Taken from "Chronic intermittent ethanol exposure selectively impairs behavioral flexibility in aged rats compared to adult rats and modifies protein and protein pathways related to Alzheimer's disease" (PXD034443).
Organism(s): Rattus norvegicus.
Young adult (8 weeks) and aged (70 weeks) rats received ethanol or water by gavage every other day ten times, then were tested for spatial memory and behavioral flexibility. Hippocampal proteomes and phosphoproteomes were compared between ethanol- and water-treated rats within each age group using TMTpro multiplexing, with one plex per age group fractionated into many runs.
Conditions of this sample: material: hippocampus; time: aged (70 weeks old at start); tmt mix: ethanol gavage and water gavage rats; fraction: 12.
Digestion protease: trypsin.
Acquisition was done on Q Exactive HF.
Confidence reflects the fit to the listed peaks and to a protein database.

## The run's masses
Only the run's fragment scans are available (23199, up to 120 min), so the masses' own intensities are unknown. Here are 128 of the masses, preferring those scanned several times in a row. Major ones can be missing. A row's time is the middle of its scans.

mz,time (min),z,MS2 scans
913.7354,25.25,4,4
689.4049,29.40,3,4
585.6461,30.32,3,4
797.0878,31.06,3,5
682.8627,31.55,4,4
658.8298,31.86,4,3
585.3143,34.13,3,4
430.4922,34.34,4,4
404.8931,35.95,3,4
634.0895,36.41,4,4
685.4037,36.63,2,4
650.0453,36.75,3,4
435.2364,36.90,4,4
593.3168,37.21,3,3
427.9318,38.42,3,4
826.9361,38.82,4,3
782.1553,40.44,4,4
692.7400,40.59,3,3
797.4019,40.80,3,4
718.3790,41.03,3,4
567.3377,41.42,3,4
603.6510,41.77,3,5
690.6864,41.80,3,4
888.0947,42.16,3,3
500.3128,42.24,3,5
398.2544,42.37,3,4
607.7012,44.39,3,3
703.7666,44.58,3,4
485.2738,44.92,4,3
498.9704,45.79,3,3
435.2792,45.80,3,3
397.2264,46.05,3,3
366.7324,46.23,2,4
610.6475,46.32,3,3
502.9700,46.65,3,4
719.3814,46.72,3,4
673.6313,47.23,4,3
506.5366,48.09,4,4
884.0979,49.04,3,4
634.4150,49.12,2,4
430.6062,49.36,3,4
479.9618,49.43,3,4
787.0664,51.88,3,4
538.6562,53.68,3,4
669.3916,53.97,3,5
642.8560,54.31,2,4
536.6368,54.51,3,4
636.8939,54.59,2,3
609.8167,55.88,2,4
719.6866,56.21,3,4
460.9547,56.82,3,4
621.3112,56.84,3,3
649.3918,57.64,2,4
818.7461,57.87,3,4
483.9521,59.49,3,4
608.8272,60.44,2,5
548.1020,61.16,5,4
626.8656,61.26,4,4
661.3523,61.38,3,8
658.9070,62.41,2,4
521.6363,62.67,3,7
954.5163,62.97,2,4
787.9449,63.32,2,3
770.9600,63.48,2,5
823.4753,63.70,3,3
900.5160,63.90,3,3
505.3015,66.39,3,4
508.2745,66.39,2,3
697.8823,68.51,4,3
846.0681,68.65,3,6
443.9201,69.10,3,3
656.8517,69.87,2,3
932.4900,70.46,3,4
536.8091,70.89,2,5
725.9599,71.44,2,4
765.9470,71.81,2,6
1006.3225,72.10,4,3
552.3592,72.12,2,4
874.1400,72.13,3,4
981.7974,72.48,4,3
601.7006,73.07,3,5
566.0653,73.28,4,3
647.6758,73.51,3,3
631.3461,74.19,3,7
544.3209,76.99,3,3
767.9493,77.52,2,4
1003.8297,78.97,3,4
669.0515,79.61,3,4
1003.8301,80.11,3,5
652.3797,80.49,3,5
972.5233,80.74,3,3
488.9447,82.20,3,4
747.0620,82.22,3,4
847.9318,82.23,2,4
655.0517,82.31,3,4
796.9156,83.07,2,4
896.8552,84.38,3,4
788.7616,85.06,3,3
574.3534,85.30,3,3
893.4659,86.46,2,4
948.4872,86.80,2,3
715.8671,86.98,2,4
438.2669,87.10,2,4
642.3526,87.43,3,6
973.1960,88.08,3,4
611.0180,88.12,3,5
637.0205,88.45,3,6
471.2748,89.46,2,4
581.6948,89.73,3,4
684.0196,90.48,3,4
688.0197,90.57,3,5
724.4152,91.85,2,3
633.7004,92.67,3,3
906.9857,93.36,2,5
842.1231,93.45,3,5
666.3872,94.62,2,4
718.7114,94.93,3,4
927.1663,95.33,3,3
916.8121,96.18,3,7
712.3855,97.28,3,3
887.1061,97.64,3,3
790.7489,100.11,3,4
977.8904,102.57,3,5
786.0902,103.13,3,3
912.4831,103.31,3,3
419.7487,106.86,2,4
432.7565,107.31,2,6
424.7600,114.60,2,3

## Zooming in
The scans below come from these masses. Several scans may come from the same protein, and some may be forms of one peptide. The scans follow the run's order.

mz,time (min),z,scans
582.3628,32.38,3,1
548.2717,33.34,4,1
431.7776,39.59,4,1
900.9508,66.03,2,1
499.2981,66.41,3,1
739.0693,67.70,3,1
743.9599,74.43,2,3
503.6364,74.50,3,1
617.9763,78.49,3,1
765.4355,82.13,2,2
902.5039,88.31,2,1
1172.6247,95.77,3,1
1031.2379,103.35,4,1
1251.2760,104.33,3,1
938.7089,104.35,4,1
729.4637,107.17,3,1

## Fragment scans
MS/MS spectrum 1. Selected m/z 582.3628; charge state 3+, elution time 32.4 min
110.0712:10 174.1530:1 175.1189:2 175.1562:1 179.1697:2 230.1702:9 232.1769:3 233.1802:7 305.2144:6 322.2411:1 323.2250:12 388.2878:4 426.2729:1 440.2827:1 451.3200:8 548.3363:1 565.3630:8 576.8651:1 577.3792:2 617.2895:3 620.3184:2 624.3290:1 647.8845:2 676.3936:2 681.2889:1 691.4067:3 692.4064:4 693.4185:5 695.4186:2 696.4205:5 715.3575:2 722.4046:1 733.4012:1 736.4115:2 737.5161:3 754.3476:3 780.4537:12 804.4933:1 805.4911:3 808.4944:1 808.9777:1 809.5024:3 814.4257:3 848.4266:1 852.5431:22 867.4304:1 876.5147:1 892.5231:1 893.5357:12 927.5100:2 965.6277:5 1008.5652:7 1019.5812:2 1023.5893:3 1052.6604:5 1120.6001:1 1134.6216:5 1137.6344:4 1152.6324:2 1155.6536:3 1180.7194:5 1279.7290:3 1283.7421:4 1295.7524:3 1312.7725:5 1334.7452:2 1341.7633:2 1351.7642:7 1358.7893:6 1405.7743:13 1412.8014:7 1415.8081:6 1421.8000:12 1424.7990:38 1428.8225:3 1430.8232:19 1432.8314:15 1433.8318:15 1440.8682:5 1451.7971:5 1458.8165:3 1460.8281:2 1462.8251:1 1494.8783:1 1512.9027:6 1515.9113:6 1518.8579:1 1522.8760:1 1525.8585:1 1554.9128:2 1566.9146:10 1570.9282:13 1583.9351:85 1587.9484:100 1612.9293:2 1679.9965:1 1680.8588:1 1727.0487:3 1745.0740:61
Annotated peaks: y(1) +K(+304.21) 451.3200, y(2) +N 565.3630, y(3) +Q 693.4185, y(4) +S 780.4537, y(5) +I 893.5357, y(6) +D 1008.5652, b(1) +(+304.21)-K(+304.21) 737.5161, b(2) +D 852.5431, b(3) +I 965.6277, b(4) +S 1052.6604, b(5) +Q 1180.7194, b(6)^2 +N 647.8845, y(2)-NH3 548.3363, y(3)-NH3 676.3936, y(5)-NH3 876.5147, prec 1745.0740, whole tag 305.2144
Top candidate: (+304.21)-K(+304.21)DISQNK(+304.21)
Est. probability: 90%
Protein: Heat shock 70 kDa protein 1B (Hspa1b, P0DMW1) (or a close relative)

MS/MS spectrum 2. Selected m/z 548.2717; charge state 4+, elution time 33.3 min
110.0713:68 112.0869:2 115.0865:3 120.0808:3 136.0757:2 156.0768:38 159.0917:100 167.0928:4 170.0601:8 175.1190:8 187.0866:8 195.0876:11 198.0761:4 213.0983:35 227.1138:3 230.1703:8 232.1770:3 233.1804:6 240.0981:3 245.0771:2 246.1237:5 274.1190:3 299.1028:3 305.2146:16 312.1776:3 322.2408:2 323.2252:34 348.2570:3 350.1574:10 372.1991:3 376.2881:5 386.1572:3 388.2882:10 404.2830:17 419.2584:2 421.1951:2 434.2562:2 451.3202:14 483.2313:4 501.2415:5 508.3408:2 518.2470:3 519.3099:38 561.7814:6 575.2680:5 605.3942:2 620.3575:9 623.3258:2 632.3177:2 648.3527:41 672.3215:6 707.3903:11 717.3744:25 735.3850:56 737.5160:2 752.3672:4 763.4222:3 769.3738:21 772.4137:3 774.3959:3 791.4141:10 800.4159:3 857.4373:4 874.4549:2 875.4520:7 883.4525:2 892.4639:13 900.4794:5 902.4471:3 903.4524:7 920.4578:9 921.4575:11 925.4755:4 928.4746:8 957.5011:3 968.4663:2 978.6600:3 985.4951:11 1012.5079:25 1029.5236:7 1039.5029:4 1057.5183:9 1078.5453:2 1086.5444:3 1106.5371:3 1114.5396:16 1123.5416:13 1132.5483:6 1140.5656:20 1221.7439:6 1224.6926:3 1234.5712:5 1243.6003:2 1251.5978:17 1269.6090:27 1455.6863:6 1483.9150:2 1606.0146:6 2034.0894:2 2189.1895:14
Annotated peaks: y(1) +H 156.0768, y(2) +G 213.0983, y(3) +H 350.1574, y(4) +A 421.1951, y(5) +P 518.2470, y(6) +G 575.2680, y(7) +P 672.3215, y(8) +P 769.3738, y(9) +R 925.4755, y(10) +S 1012.5079, y(11) +Q 1140.5656, y(12) +E 1269.6090, y(13) +W 1455.6863, b(1) +(+304.21)-V 404.2830, b(2) +D 519.3099, b(3) +E 648.3527, b(4) +S 735.3850, b(5) +W 921.4575, y(2)-H2O 195.0876, y(11)-NH3 1123.5416, y(11)-H2O^2 561.7814, y(12)-H2O 1251.5978, b(4)-H2O 717.3744, b(5)-H2O 903.4524, a(1) 376.2881, a(3) 620.3575, a(4) 707.3903, internal-DE 245.0771, internal-SW-CO 246.1237, internal-SW 274.1190, internal-QSR 372.1991, internal-EQSR 501.2415, imm(H) 110.0713, imm(R-NH3) 112.0869, imm(W) 159.0917, whole tag 305.2146
Top candidate: (+304.21)-VDESWEQSRPPGPAHGH
Est. probability: 99%
Protein: RIMS-binding protein 2 (Rimbp2, Q9JIR1)

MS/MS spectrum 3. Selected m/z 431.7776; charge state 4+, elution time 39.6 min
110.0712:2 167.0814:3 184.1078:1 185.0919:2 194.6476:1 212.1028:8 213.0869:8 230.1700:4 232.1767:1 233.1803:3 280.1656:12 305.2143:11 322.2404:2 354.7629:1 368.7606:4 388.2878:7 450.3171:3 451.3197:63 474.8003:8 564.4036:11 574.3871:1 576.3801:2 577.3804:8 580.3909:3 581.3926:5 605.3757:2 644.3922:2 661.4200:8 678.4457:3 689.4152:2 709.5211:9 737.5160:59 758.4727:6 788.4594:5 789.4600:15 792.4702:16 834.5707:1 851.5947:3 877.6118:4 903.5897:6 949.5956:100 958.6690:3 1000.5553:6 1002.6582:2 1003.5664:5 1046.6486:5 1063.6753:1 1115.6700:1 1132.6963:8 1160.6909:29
Annotated peaks: y(1) +K(+304.21) 451.3197, y(2) +I 564.4036, y(3) +N 678.4457, b(1) +(+304.21)-K(+304.21) 737.5160, b(2) +P 834.5707, b(3) +D 949.5956, b(4) +P 1046.6486, b(5) +N 1160.6909, y(3)-NH3 661.4200, y(4)-NH3 758.4727, a(1) 709.5211, a(5) 1132.6963, internal-PN-CO 184.1078, internal-PD-CO 185.0919, internal-PN 212.1028, internal-PD 213.0869, whole tag 305.2143
Top candidate: (+304.21)-K(+304.21)PDPNIK(+304.21)
Est. probability: 99%
Protein: Dynein light intermediate chain (O35108)

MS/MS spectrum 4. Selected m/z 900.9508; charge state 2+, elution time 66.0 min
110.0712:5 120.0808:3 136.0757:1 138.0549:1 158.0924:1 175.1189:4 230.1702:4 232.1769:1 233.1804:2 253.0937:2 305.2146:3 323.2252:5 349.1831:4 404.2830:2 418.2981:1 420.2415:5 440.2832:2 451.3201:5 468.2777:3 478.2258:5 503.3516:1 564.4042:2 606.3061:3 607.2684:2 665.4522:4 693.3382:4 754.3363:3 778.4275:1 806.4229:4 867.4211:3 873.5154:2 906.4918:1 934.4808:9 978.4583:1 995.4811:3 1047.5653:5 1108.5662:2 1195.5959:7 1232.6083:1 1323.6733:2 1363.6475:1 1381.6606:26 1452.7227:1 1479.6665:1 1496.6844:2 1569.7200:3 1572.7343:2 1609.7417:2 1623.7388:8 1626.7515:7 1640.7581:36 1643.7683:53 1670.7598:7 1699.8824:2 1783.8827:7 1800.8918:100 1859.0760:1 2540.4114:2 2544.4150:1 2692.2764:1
Annotated peaks: y(1) +R 175.1189, y(3) +SS 349.1831, y(4) +E 478.2258, y(5) +E 607.2684, y(6) +F 754.3363, y(7) +L 867.4211, y(8) +Q 995.4811, y(9) +L 1108.5662, y(10) +S 1195.5959, y(12) +GE 1381.6606, b(1) +(+304.21)-D 420.2415, b(3) +GE 606.3061, b(4) +S 693.3382, b(5) +L 806.4229, b(6) +Q 934.4808, b(7) +L 1047.5653, b(9) +FE 1323.6733, b(10) +E 1452.7227, y(1)-NH3 158.0924, y(8)-NH3 978.4583, y(12)-H2O 1363.6475, a(5) 778.4275, a(6) 906.4918, prec 1800.8918, imm(F) 120.0808, whole tag 305.2146
Top candidate: (+304.21)-DGESLQLFEESSR
Est. probability: 99%
Protein: Phenylalanine--tRNA ligase, mitochondrial (Fars2, Q6AYQ3)

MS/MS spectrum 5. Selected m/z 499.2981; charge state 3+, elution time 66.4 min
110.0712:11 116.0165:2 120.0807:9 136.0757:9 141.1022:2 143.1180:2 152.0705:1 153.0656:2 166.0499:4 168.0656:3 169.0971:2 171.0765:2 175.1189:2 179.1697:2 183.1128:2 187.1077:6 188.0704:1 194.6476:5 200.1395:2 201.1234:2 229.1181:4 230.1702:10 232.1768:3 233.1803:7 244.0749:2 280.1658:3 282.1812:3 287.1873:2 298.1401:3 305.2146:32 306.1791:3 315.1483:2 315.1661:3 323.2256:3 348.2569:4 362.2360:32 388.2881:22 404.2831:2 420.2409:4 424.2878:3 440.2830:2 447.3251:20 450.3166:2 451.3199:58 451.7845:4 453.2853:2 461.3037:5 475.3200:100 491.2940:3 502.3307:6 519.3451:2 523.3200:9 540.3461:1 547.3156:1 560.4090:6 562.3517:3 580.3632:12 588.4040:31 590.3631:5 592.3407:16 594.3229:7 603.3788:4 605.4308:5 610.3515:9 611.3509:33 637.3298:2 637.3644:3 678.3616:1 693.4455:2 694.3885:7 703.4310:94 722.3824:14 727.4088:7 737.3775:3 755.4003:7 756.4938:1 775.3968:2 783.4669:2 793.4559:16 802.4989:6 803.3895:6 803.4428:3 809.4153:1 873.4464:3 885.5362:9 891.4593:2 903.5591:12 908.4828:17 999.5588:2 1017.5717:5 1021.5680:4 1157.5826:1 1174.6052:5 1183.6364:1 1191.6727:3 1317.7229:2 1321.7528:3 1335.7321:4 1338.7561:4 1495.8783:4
Annotated peaks: y(1) +K(+304.21) 451.3199, y(2) +C(+57.02) 611.3509, y(2)^2 306.1791, y(3) +T(-18.01) 694.3885, y(4) +V 793.4559, y(5) +D 908.4828, y(6) +L 1021.5680, b(1) +(+304.21)-G 362.2360, b(2) +L 475.3200, b(3) +L 588.4040, b(4) +D 703.4310, b(5) +V 802.4989, b(6) +T(-18.01) 885.5362, y(2)-NH3 594.3229, y(5)-NH3 891.4593, a(2) 447.3251, a(3) 560.4090, prec 1495.8783, internal-VT(-18.01) 183.1128, internal-LD-CO 201.1234, internal-LD 229.1181, internal-T(-18.01)C(+57.02) 244.0749, internal-DVT(-18.01) 298.1401, whole tag 305.2146
Top candidate: (+304.21)-GLLDVT(-18.01)C(+57.02)K(+304.21)
Est. probability: 90%
Protein: S-phase kinase-associated protein 1 (Skp1, Q6PEC4)

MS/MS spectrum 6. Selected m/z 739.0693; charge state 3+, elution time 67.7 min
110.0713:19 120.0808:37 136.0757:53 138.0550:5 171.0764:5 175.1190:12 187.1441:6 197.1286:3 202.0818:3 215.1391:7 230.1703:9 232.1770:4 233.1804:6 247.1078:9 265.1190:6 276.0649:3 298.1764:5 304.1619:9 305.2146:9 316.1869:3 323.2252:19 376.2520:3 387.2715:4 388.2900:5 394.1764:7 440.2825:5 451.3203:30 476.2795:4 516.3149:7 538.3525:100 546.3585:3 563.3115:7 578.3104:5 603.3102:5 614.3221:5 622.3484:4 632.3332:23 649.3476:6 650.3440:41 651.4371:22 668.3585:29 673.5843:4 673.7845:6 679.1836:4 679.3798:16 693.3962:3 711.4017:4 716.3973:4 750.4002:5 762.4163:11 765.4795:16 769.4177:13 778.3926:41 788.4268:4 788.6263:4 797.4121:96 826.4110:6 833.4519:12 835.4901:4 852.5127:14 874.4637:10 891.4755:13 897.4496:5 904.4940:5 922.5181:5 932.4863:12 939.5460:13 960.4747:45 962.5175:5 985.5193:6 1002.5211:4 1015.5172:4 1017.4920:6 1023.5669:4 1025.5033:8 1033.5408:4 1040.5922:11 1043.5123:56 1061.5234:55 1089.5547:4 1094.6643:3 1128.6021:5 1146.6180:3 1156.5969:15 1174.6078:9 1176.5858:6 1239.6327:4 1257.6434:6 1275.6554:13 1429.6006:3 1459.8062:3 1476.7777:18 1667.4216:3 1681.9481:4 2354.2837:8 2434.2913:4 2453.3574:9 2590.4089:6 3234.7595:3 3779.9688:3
Annotated peaks: y(1) +K(+304.21) 451.3203, y(2) +S 538.3525, y(3) +I 651.4371, y(4) +N 765.4795, y(5) +S 852.5127, y(6) +S 939.5460, y(7) +T 1040.5922, b(2) +(+304.21)-GN 476.2795, b(3) +S 563.3115, b(4) +S 650.3440, b(5) +F 797.4121, b(6) +Y 960.4747, b(7) +T 1061.5234, b(8) +L 1174.6078, b(9) +T 1275.6554, y(5)-NH3 835.4901, y(6)-NH3 922.5181, y(7)-NH3 1023.5669, b(4)-H2O 632.3332, b(7)-H2O 1043.5123, b(8)-H2O 1156.5969, b(9)-H2O 1257.6434, a(4) 622.3484, a(5) 769.4177, a(6) 932.4863, a(8) 1146.6180, internal-TL-CO 187.1441, internal-TL-H2O 197.1286, internal-NS 202.0818, internal-TL 215.1391, internal-YT-H2O 247.1078, internal-YT 265.1190, internal-TLT-H2O 298.1764, internal-TLT 316.1869, imm(F) 120.0808, imm(Y) 136.0757, whole tag 305.2146
Top candidate: (+304.21)-GNSSFYTLTSSNISK(+304.21) via the M+1 peak
Est. probability: 99%
Protein: Nuclear pore complex protein Nup133 (Nup133, D3Z8B2)

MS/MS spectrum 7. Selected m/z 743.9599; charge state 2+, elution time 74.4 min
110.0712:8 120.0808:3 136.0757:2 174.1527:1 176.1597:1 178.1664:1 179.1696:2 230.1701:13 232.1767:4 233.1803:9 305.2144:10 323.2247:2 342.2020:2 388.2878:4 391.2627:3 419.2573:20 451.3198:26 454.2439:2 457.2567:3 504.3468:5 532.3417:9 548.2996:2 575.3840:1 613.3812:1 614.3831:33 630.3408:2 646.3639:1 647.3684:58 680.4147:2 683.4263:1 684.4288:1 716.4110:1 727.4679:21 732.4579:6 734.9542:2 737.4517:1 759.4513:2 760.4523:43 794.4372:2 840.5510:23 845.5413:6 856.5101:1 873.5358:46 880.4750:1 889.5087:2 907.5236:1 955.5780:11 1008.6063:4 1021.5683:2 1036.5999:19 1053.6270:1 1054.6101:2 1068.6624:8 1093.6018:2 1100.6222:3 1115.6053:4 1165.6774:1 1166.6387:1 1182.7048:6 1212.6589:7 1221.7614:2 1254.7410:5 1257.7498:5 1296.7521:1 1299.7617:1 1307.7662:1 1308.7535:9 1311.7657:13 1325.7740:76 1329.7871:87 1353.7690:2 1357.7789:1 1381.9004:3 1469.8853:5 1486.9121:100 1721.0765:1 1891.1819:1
Annotated peaks: y(1) +K(+304.21) 451.3198, y(2) +Y 614.3831, y(3) +L 727.4679, y(4) +L 840.5510, y(5) +D 955.5780, y(6) +L 1068.6624, b(1) +(+304.21)-N 419.2573, b(2) +L 532.3417, b(3) +D 647.3684, b(4) +L 760.4523, b(5) +L 873.5358, b(6) +Y 1036.5999, b(3)-NH3 630.3408, b(5)-NH3 856.5101, a(1) 391.2627, a(2) 504.3468, a(4) 732.4579, a(5) 845.5413, a(6) 1008.6063, prec-H2O^2 734.9542, prec 1486.9121, internal-LDL 342.2020, imm(Y) 136.0757, whole tag 305.2144
Top candidate: (+304.21)-NLDLLYK(+304.21)
Est. probability: 99%
Protein: Dynein light intermediate chain (O35108)

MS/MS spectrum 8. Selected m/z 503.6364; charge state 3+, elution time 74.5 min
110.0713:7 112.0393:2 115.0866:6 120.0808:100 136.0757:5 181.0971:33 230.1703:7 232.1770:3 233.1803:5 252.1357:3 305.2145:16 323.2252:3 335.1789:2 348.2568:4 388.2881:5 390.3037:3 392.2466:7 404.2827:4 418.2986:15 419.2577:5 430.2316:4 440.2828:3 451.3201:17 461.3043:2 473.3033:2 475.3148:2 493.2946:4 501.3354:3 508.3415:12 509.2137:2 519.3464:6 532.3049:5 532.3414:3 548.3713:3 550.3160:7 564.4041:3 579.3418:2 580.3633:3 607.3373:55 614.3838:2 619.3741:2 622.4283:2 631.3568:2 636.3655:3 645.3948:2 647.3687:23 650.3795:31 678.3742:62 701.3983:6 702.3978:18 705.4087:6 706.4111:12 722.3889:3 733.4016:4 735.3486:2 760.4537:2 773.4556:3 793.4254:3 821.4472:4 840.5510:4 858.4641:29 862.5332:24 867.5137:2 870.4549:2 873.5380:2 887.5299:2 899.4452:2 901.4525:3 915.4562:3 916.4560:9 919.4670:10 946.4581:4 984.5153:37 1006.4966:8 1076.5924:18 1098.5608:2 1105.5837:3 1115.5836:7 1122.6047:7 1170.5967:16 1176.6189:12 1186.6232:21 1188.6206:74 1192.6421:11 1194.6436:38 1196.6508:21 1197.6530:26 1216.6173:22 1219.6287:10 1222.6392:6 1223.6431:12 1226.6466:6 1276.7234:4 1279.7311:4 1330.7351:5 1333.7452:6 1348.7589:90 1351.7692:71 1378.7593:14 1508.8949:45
Annotated peaks: no ion series assigned
Top candidate: unidentified

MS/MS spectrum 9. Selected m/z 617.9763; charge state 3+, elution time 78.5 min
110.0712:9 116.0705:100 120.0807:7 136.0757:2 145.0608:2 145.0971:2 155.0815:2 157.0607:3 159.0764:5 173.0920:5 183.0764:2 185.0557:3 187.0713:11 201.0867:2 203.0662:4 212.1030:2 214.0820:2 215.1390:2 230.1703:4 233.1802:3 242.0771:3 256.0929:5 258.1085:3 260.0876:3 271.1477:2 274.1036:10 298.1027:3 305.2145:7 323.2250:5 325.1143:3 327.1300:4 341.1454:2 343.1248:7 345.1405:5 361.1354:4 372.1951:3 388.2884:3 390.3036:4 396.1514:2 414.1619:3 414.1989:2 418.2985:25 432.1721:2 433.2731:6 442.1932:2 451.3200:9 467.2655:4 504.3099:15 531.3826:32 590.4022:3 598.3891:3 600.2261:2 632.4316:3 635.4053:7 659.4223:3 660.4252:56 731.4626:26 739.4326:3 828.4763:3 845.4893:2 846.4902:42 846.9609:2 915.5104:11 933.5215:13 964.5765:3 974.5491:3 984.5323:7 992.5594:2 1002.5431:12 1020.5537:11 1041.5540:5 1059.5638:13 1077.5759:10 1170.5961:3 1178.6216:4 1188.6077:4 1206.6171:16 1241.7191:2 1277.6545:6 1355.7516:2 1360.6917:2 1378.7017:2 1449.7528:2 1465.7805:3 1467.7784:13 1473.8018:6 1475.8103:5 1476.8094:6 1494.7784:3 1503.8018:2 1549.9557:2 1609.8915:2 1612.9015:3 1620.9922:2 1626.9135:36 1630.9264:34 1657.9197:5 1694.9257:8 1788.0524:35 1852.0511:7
Annotated peaks: y(1) +P 116.0705, y(2) +V 215.1390, b(1) +(+304.21)-L 418.2985, b(2) +L 531.3826, b(3) +E 660.4252, b(4) +A 731.4626, b(5) +D 846.4902, b(6) +S 933.5215, b(7) +S 1020.5537, b(8) +G 1077.5759, b(9) +E 1206.6171, b(10) +A 1277.6545, b(11) +T 1378.7017, b(5)-H2O 828.4763, b(6)-H2O 915.5104, b(7)-H2O 1002.5431, b(8)-H2O 1059.5638, b(9)-H2O 1188.6077, b(11)-H2O 1360.6917, a(1) 390.3036, a(3) 632.4316, a(7) 992.5594, a(9) 1178.6216, internal-SG 145.0608, internal-AT-CO 145.0971, internal-AT-H2O 155.0815, internal-TG 159.0764, internal-AT 173.0920, internal-EA-H2O 183.0764, internal-DS-H2O 185.0557, internal-AD 187.0713, internal-EA 201.0867, internal-DS 203.0662, internal-GDS-H2O 242.0771, internal-ADS-H2O 256.0929, internal-GEA 258.1085, internal-GDS 260.0876, internal-ADS 274.1036, internal-SGEA 345.1405, internal-ADSS 361.1354, whole tag 305.2145
Top candidate: (+304.21)-LLEADSSGEATGDSVP
Est. probability: 99%
Protein: Thiamine-triphosphatase (Thtpa, Q8CGV7)

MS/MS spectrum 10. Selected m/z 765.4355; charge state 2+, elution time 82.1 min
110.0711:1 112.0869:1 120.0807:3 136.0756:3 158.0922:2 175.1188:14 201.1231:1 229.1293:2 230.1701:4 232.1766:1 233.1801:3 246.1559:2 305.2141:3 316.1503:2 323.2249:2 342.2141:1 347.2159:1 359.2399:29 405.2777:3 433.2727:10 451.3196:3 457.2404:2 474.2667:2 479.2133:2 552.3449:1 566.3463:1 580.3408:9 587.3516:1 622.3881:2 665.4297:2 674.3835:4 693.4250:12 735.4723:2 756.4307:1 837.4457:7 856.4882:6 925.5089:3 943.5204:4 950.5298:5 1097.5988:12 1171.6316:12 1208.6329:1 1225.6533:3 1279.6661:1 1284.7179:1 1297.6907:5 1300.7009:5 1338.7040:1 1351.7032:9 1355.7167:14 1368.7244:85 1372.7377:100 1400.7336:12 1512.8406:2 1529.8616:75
Annotated peaks: y(1) +R 175.1188, y(2) +A 246.1559, y(3) +L 359.2399, y(4) +D 474.2667, y(5) +L 587.3516, y(6) +S 674.3835, y(7) +Y 837.4457, y(8) +I 950.5298, y(9) +F 1097.5988, b(1) +(+304.21)-Q 433.2727, b(2) +F 580.3408, b(3) +I 693.4250, b(4) +Y 856.4882, b(5) +S 943.5204, b(7) +LD 1171.6316, b(8) +L 1284.7179, y(1)-NH3 158.0922, y(2)-NH3 229.1293, y(3)-NH3 342.2141, y(4)-NH3 457.2404, b(5)-H2O 925.5089, a(1) 405.2777, a(2) 552.3449, a(3) 665.4297, prec-H2O^2 756.4307, prec 1529.8616, internal-SLD 316.1503, internal-YSLD 479.2133, imm(R-NH3) 112.0869, imm(F) 120.0807, imm(Y) 136.0756, whole tag 305.2141
Top candidate: (+304.21)-QFIYSLDLAR
Est. probability: 99%
Protein: GDP-L-fucose synthase (Gfus, G3V762)

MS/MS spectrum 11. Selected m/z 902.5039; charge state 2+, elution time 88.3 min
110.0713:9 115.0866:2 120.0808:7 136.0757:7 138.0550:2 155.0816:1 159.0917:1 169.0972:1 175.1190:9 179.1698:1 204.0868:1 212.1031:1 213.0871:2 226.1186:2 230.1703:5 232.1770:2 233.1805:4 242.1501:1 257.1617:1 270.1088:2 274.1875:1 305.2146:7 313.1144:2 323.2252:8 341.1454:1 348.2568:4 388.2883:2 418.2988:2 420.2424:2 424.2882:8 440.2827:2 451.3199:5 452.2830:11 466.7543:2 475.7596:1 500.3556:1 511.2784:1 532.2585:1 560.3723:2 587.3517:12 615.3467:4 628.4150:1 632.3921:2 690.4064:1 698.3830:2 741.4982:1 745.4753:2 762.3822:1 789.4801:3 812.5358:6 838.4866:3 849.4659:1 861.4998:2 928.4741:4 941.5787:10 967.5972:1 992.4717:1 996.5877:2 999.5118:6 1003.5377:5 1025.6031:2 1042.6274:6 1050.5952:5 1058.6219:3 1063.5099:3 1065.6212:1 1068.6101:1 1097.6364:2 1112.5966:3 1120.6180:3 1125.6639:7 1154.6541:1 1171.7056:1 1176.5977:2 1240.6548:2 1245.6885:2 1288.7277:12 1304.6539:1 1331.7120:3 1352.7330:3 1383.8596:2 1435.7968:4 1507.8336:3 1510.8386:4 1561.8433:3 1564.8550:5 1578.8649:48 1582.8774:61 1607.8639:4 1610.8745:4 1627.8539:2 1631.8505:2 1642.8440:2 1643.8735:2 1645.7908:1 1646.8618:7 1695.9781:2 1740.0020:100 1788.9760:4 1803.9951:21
Annotated peaks: y(1) +R 175.1190, y(2) +V 274.1875, y(4) +LI 500.3556, y(5) +Q 628.4150, y(6) +I 741.4982, y(7) +A 812.5358, y(8) +E 941.5787, y(9) +T 1042.6274, y(11) +YM(+15.99) 1352.7330, b(1) +(+304.21)-F 452.2830, b(2) +Y 615.3467, b(3) +M(+15.99) 762.3822, b(5) +TE 992.4717, b(6) +A 1063.5099, b(7) +I 1176.5977, b(8) +Q 1304.6539, y(2)-NH3 257.1617, y(9)-NH3 1025.6031, y(10)-CH4SO 1125.6639, y(11)-CH4SO 1288.7277, b(3)-CH4SO 698.3830, b(5)-CH4SO 928.4741, b(6)-CH4SO 999.5118, b(7)-CH4SO 1112.5966, b(8)-CH4SO 1240.6548, a(1) 424.2882, a(2) 587.3517, prec 1803.9951, imm(F) 120.0808, imm(Y) 136.0757, whole tag 305.2146
Top candidate: (+304.21)-FYM(+15.99)TEAIQLIVR
Est. probability: 99%
Protein: Phosphoglucomutase-1 (Pgm1, A0ABZ3NNE4)

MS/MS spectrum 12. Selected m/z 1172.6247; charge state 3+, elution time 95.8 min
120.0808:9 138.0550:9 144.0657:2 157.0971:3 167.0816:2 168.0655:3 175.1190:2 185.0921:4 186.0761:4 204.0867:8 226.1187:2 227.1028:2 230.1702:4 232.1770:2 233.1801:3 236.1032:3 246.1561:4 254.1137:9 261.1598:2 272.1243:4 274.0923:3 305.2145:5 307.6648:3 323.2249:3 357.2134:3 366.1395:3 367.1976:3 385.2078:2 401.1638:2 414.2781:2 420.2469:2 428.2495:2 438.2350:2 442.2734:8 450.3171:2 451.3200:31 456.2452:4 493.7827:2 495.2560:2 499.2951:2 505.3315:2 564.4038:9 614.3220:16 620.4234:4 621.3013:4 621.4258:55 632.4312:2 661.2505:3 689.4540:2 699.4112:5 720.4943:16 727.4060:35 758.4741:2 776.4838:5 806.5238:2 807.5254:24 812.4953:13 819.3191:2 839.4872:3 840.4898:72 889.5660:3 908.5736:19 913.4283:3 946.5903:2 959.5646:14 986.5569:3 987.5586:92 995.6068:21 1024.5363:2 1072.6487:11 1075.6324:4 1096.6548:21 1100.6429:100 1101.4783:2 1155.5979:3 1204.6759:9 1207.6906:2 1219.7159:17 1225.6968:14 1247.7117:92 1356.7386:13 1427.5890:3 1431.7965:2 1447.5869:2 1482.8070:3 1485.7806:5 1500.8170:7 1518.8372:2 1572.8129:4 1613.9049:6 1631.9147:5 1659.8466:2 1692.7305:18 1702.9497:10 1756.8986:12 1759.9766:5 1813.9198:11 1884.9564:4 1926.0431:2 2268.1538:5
Annotated peaks: y(1) +K(+304.21) 451.3200, y(2) +L 564.4038, y(3) +G 621.4258, y(4) +V 720.4943, y(5) +S 807.5254, y(6) +T 908.5736, y(7) +S 995.6068, y(8) +T 1096.6548, y(9) +E 1225.6968, y(10) +M 1356.7386, y(11) +E 1485.7806, y(12) +S 1572.8129, y(13) +S 1659.8466, y(14) +P 1756.8986, y(15) +G 1813.9198, y(16) +A 1884.9564, b(1) +(+304.21)-H 442.2734, b(2) +G 499.2951, b(3) +D 614.3220, b(3)^2 307.6648, b(4) +L 727.4060, b(5) +L 840.4898, b(6) +F 987.5586, b(7) +L 1100.6429, b(8) +F 1247.7117, b(10) +PS 1431.7965, b(11) +S 1518.8372, b(12) +L 1631.9147, b(13) +A 1702.9497, b(14) +G 1759.9766, y(9)-H2O 1207.6906, b(11)-H2O 1500.8170, b(12)-H2O 1613.9049, b(16)-H2O 1926.0431, a(1) 414.2781, a(4) 699.4112, a(5) 812.4953, a(6) 959.5646, a(7) 1072.6487, a(8) 1219.7159, internal-VG 157.0971, internal-PS-H2O 167.0816, internal-PS 185.0921, internal-AGP 226.1187, internal-PSS-H2O 254.1137, internal-LF 261.1598, internal-PSS 272.1243, internal-SVGL 357.2134, internal-PSSL 385.2078, internal-PSSE 401.1638, internal-PSSLA 456.2452, internal-PSSEME 661.2505, imm(F) 120.0808, whole tag 305.2145
Top candidate: (+304.21)-HGDLLFLFPSSLAGPSSEMETSTSVGLK(+304.21)
Est. probability: 99%
Protein: Nuclear protein localization protein 4 homolog (Nploc4, Q9ES54)

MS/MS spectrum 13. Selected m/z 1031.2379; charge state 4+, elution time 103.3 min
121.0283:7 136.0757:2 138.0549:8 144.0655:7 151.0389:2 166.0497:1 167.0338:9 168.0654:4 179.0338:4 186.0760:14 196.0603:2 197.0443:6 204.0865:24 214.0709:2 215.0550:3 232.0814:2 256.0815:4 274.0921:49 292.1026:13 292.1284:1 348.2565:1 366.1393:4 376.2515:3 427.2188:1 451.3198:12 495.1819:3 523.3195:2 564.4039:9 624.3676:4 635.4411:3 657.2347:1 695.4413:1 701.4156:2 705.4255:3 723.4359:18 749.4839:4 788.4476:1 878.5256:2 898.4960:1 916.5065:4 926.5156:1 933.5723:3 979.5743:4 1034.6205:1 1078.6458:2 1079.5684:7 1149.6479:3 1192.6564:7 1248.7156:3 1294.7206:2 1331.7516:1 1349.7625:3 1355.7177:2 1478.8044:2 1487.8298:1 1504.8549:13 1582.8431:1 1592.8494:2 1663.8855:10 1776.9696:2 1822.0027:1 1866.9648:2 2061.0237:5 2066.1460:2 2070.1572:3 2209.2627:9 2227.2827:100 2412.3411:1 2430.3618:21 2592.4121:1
Annotated peaks: y(1) +K(+304.21) 451.3198, y(2) +L 564.4039, y(3) +A 635.4411, y(4) +N 749.4839, y(5) +E 878.5256, y(6) +T 979.5743, y(7) +V 1078.6458, y(9) +TD 1294.7206, y(11) +PI 1504.8549, y(14)^2 +FTV 926.5156, b(1) +(+304.21)-A 376.2515, b(2) +F 523.3195, b(3) +T 624.3676, b(4) +V 723.4359, b(6) +PI 933.5723, b(7) +T 1034.6205, b(8) +D 1149.6479, b(9) +V 1248.7156, b(10) +T 1349.7625, b(11) +E 1478.8044, b(12) +N 1592.8494, b(13) +A 1663.8855, b(14) +L 1776.9696, y(11)-NH3 1487.8298, b(4)-H2O 705.4255, b(10)-H2O 1331.7516, a(1) 348.2565, a(4) 695.4413, oxonium HexNAc fragment 138.0549, oxonium HexNAc fragment 144.0655, oxonium HexNAc-2H2O 168.0654, oxonium HexNAc-H2O 186.0760, oxonium HexNAc 204.0865, oxonium NeuAc-H2O 274.0921, oxonium NeuAc 292.1026, oxonium HexHexNAc 366.1393, oxonium HexHexNAcNeuAc 657.2347, Y0 2227.2827, Y1 2430.3618, internal-PITD 427.2188
Top candidate: (+304.21)-AFTVPITDVTENALK(+304.21) with O-linked sugar of composition HexNAc2Hex2NeuAc4 (+1894.646 Da) (unlocalised)
Est. probability: 90%
Protein: Leucine-rich repeat-containing protein 4B (Lrrc4b, P0CC10)

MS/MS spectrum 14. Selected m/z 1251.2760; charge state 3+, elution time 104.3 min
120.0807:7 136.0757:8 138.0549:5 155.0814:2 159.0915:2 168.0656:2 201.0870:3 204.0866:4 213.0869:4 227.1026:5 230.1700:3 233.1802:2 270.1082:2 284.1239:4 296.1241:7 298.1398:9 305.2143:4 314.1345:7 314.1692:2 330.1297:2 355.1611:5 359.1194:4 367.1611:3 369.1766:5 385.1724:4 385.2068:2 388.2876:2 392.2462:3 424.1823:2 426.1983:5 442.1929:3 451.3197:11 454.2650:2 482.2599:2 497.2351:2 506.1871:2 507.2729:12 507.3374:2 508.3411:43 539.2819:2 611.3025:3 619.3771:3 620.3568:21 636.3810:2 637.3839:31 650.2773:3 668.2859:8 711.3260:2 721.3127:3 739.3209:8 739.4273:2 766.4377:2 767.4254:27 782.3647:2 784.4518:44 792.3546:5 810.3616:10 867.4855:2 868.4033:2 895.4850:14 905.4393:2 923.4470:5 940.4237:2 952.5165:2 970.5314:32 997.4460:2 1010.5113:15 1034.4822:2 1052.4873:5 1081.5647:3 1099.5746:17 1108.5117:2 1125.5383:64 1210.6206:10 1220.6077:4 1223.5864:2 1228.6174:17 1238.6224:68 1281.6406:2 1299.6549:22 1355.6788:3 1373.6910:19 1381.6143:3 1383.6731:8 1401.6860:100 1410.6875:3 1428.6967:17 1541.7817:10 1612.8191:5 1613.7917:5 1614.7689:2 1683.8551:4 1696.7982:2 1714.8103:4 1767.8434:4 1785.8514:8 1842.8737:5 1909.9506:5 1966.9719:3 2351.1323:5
Annotated peaks: y(1) +K(+304.21) 451.3197, y(2) +G 508.3411, y(3) +E 637.3839, y(4) +F 784.4518, y(5) +W 970.5314, y(6) +E 1099.5746, y(7) +E 1228.6174, y(8) +A 1299.6549, y(9) +E 1428.6967, y(10) +L 1541.7817, y(11) +A 1612.8191, y(12) +A 1683.8551, y(14) +PE 1909.9506, y(15) +G 1966.9719, y(19) 2351.1323, b(1) +(+304.21)-S 392.2462, b(2) +D 507.2729, b(3) +L 620.3568, b(4) +F 767.4254, b(5) +Q 895.4850, b(6) +D 1010.5113, b(7) +D 1125.5383, b(8) +L 1238.6224, b(9) +Y 1401.6860, b(12) +PDT 1714.8103, b(13) +A 1785.8514, b(14) +G 1842.8737, y(3)-H2O 619.3771, y(4)-H2O 766.4377, y(5)-H2O 952.5165, y(6)-H2O 1081.5647, y(8)-H2O 1281.6406, y(9)-H2O 1410.6875, y(26)-NH3^2 1614.7689, b(7)-NH3 1108.5117, b(8)-H2O 1220.6077, b(9)-H2O 1383.6731, b(12)-H2O 1696.7982, b(13)-H2O 1767.8434, a(4) 739.4273, a(5) 867.4855, a(8) 1210.6206, a(9) 1373.6910, internal-GP 155.0814, internal-EA 201.0870, internal-PD 213.0869, internal-PE 227.1026, internal-GPE 284.1239, internal-PDT-H2O 296.1241, internal-PEA 298.1398, internal-PDT 314.1345, internal-ALE 314.1692, internal-EAE 330.1297, internal-AGPE 355.1611, internal-QDD 359.1194, internal-PEAA 369.1766, internal-PDTA 385.1724, internal-EAAL 385.2068, internal-PDTAG 442.1929, internal-PEAAL 482.2599, internal-FQDD 506.1871, internal-PEAALE 611.3025, imm(F) 120.0807, imm(Y) 136.0757, imm(W) 159.0915, whole tag 305.2143
Top candidate: (+304.21)-SDLFQDDLYPDTAGPEAALEAEEWFEGK(+304.21)
Est. probability: 99%
Protein: Coronin (Coro1c, A6J220)

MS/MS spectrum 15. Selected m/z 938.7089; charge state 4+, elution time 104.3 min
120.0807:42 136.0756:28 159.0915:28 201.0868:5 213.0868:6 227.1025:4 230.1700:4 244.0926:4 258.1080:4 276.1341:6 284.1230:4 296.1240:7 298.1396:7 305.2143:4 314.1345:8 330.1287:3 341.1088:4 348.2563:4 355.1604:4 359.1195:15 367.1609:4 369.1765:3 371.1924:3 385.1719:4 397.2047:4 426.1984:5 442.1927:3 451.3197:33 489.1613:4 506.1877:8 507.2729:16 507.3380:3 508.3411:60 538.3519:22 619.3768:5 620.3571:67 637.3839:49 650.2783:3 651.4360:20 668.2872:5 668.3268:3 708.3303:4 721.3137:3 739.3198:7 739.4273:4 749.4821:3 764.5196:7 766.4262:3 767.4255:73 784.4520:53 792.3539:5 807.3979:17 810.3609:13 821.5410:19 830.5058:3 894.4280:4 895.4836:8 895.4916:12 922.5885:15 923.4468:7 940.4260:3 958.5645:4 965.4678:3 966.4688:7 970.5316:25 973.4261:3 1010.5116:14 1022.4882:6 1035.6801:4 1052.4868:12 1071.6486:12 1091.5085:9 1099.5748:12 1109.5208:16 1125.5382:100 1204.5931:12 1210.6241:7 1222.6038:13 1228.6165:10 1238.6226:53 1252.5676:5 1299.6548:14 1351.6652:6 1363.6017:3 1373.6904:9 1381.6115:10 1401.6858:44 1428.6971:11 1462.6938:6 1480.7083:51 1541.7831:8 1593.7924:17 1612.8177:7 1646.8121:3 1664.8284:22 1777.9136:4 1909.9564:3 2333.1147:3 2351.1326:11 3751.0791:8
Same neutral mass as scan 14, in a different charge state and at about the same time. Recurring here: scan 14's y(6), y(7), y(8), y(9), y(10), y(11), y(14) and y(19).
Annotated peaks: y(1) +K(+304.21) 451.3197, y(2) +G 508.3411, y(3) +E 637.3839, y(4) +F 784.4520, y(5) +W 970.5316, y(6) +E 1099.5748, y(7) +E 1228.6165, y(8) +A 1299.6548, y(9) +E 1428.6971, y(10) +L 1541.7831, y(11) +A 1612.8177, y(14) +PEA 1909.9564, y(19) 2351.1326, b(2) +(+304.21)-SD 507.2729, b(3) +L 620.3571, b(4) +F 767.4255, b(5) +Q 895.4836, b(6) +D 1010.5116, b(7) +D 1125.5382, b(8) +L 1238.6226, b(9) +Y 1401.6858, y(3)-H2O 619.3768, y(19)-H2O 2333.1147, a(4) 739.4273, a(8) 1210.6241, a(9) 1373.6904, internal-EA 201.0868, internal-PD 213.0868, internal-PE 227.1025, internal-QD 244.0926, internal-FQ 276.1341, internal-GPE 284.1230, internal-PDT-H2O 296.1240, internal-PEA 298.1396, internal-PDT 314.1345, internal-EAE 330.1287, internal-AGPE 355.1604, internal-QDD 359.1195, internal-PEAA 369.1765, internal-PDTA 385.1719, internal-PDTAG 442.1927, internal-FQDD 506.1877, imm(F) 120.0807, imm(Y) 136.0756, imm(W) 159.0915, whole tag 305.2143
Top candidate: (+304.21)-SDLFQDDLYPDTAGPEAALEAEEWFEGK(+304.21)
Est. probability: 99%
Protein: Coronin (Coro1c, A6J220)

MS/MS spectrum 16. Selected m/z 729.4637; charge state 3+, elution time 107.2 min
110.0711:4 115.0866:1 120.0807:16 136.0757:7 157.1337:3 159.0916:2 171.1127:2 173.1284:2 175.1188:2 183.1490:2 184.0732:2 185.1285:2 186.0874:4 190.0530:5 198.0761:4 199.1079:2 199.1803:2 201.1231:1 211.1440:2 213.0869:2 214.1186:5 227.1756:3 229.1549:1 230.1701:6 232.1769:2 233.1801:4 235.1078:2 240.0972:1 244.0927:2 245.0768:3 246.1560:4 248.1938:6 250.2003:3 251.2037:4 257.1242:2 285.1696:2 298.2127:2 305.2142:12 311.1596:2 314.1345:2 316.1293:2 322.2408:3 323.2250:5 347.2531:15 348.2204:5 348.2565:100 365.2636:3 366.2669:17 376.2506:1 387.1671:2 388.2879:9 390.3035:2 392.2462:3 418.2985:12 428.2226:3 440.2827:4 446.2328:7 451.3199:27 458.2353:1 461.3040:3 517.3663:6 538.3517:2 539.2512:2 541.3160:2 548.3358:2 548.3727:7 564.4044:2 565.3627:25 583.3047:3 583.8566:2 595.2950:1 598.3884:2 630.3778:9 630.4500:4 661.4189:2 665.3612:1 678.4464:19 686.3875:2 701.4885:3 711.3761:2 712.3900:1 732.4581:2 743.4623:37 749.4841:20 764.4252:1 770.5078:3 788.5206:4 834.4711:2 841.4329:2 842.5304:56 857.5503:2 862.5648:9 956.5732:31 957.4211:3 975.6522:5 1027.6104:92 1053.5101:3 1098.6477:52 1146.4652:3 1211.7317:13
Annotated peaks: y(1) +K(+304.21) 451.3199, y(2) +N 565.3627, y(3) +L 678.4464, y(4) +A 749.4841, y(5) +L 862.5648, y(6) +L 975.6522, b(1) +(+304.21)-L 418.2985, b(3) +PD 630.3778, b(4) +L 743.4623, b(5) +V 842.5304, b(6) +N 956.5732, b(7) +A 1027.6104, b(8) +A 1098.6477, b(9) +I 1211.7317, y(2)-NH3 548.3358, y(3)-NH3 661.4189, y(4)-NH3 732.4581, a(1) 390.3035, internal-AI-CO 157.1337, internal-AI 185.1285, internal-NA 186.0874, internal-IL-CO 199.1803, internal-PD 213.0869, internal-VN 214.1186, internal-IL 227.1756, internal-NAA 257.1242, internal-AIL 298.2127, whole tag 305.2142
Top candidate: (+304.21)-LPDLVNAAILLALNK(+304.21)
Est. probability: 99%
Protein: Nuclear pore complex protein Nup133 (Nup133, D3Z8B2)

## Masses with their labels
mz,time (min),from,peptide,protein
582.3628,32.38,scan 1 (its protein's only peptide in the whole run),(+304.21)-K(+304.21)DISQNK(+304.21),Hspa1b (or a close relative) (rests on one peptide)
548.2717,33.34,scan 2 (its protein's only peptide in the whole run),(+304.21)-VDESWEQSRPPGPAHGH,Rimbp2 (rests on one peptide)
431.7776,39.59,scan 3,(+304.21)-K(+304.21)PDPNIK(+304.21),Dynein light intermediate chain (O35108)
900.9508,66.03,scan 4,(+304.21)-DGESLQLFEESSR,Fars2
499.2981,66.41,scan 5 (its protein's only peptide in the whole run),(+304.21)-GLLDVT(-18.01)C(+57.02)K(+304.21),Skp1 (rests on one peptide)
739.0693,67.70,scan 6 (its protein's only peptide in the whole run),(+304.21)-GNSSFYTLTSSNISK(+304.21) via the M+1 peak,Nup133 (rests on one peptide)
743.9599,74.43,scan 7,(+304.21)-NLDLLYK(+304.21),Dynein light intermediate chain (O35108)
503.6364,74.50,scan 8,not assigned,-
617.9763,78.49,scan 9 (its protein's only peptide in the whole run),(+304.21)-LLEADSSGEATGDSVP,Thtpa (rests on one peptide)
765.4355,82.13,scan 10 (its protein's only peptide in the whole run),(+304.21)-QFIYSLDLAR,Gfus (rests on one peptide)
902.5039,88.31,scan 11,(+304.21)-FYM(+15.99)TEAIQLIVR,Pgm1
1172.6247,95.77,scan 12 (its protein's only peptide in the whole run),(+304.21)-HGDLLFLFPSSLAGPSSEMETSTSVGLK(+304.21),Nploc4 (rests on one peptide)
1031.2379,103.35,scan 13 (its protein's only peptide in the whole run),"(+304.21)-AFTVPITDVTENALK(+304.21), carrying O-linked sugar of composition HexNAc2Hex2NeuAc4 (+1894.646 Da) at an undetermined site",Lrrc4b (rests on one peptide)
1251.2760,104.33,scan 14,(+304.21)-SDLFQDDLYPDTAGPEAALEAEEWFEGK(+304.21),Coro1c
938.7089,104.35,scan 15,(+304.21)-SDLFQDDLYPDTAGPEAALEAEEWFEGK(+304.21),Coro1c
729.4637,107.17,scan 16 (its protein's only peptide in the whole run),(+304.21)-LPDLVNAAILLALNK(+304.21),Nup133 (rests on one peptide)

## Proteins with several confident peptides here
- Scans 3 and 7: 2 peptides of Dynein light intermediate chain (O35108). These scans cover residues 36-42 and 171-177 of its 249 residues.
- Scans 6 and 16: 2 peptides of Nuclear pore complex protein Nup133 (Nup133, D3Z8B2). These scans cover residues 281-295 and 658-672 of its 1154 residues.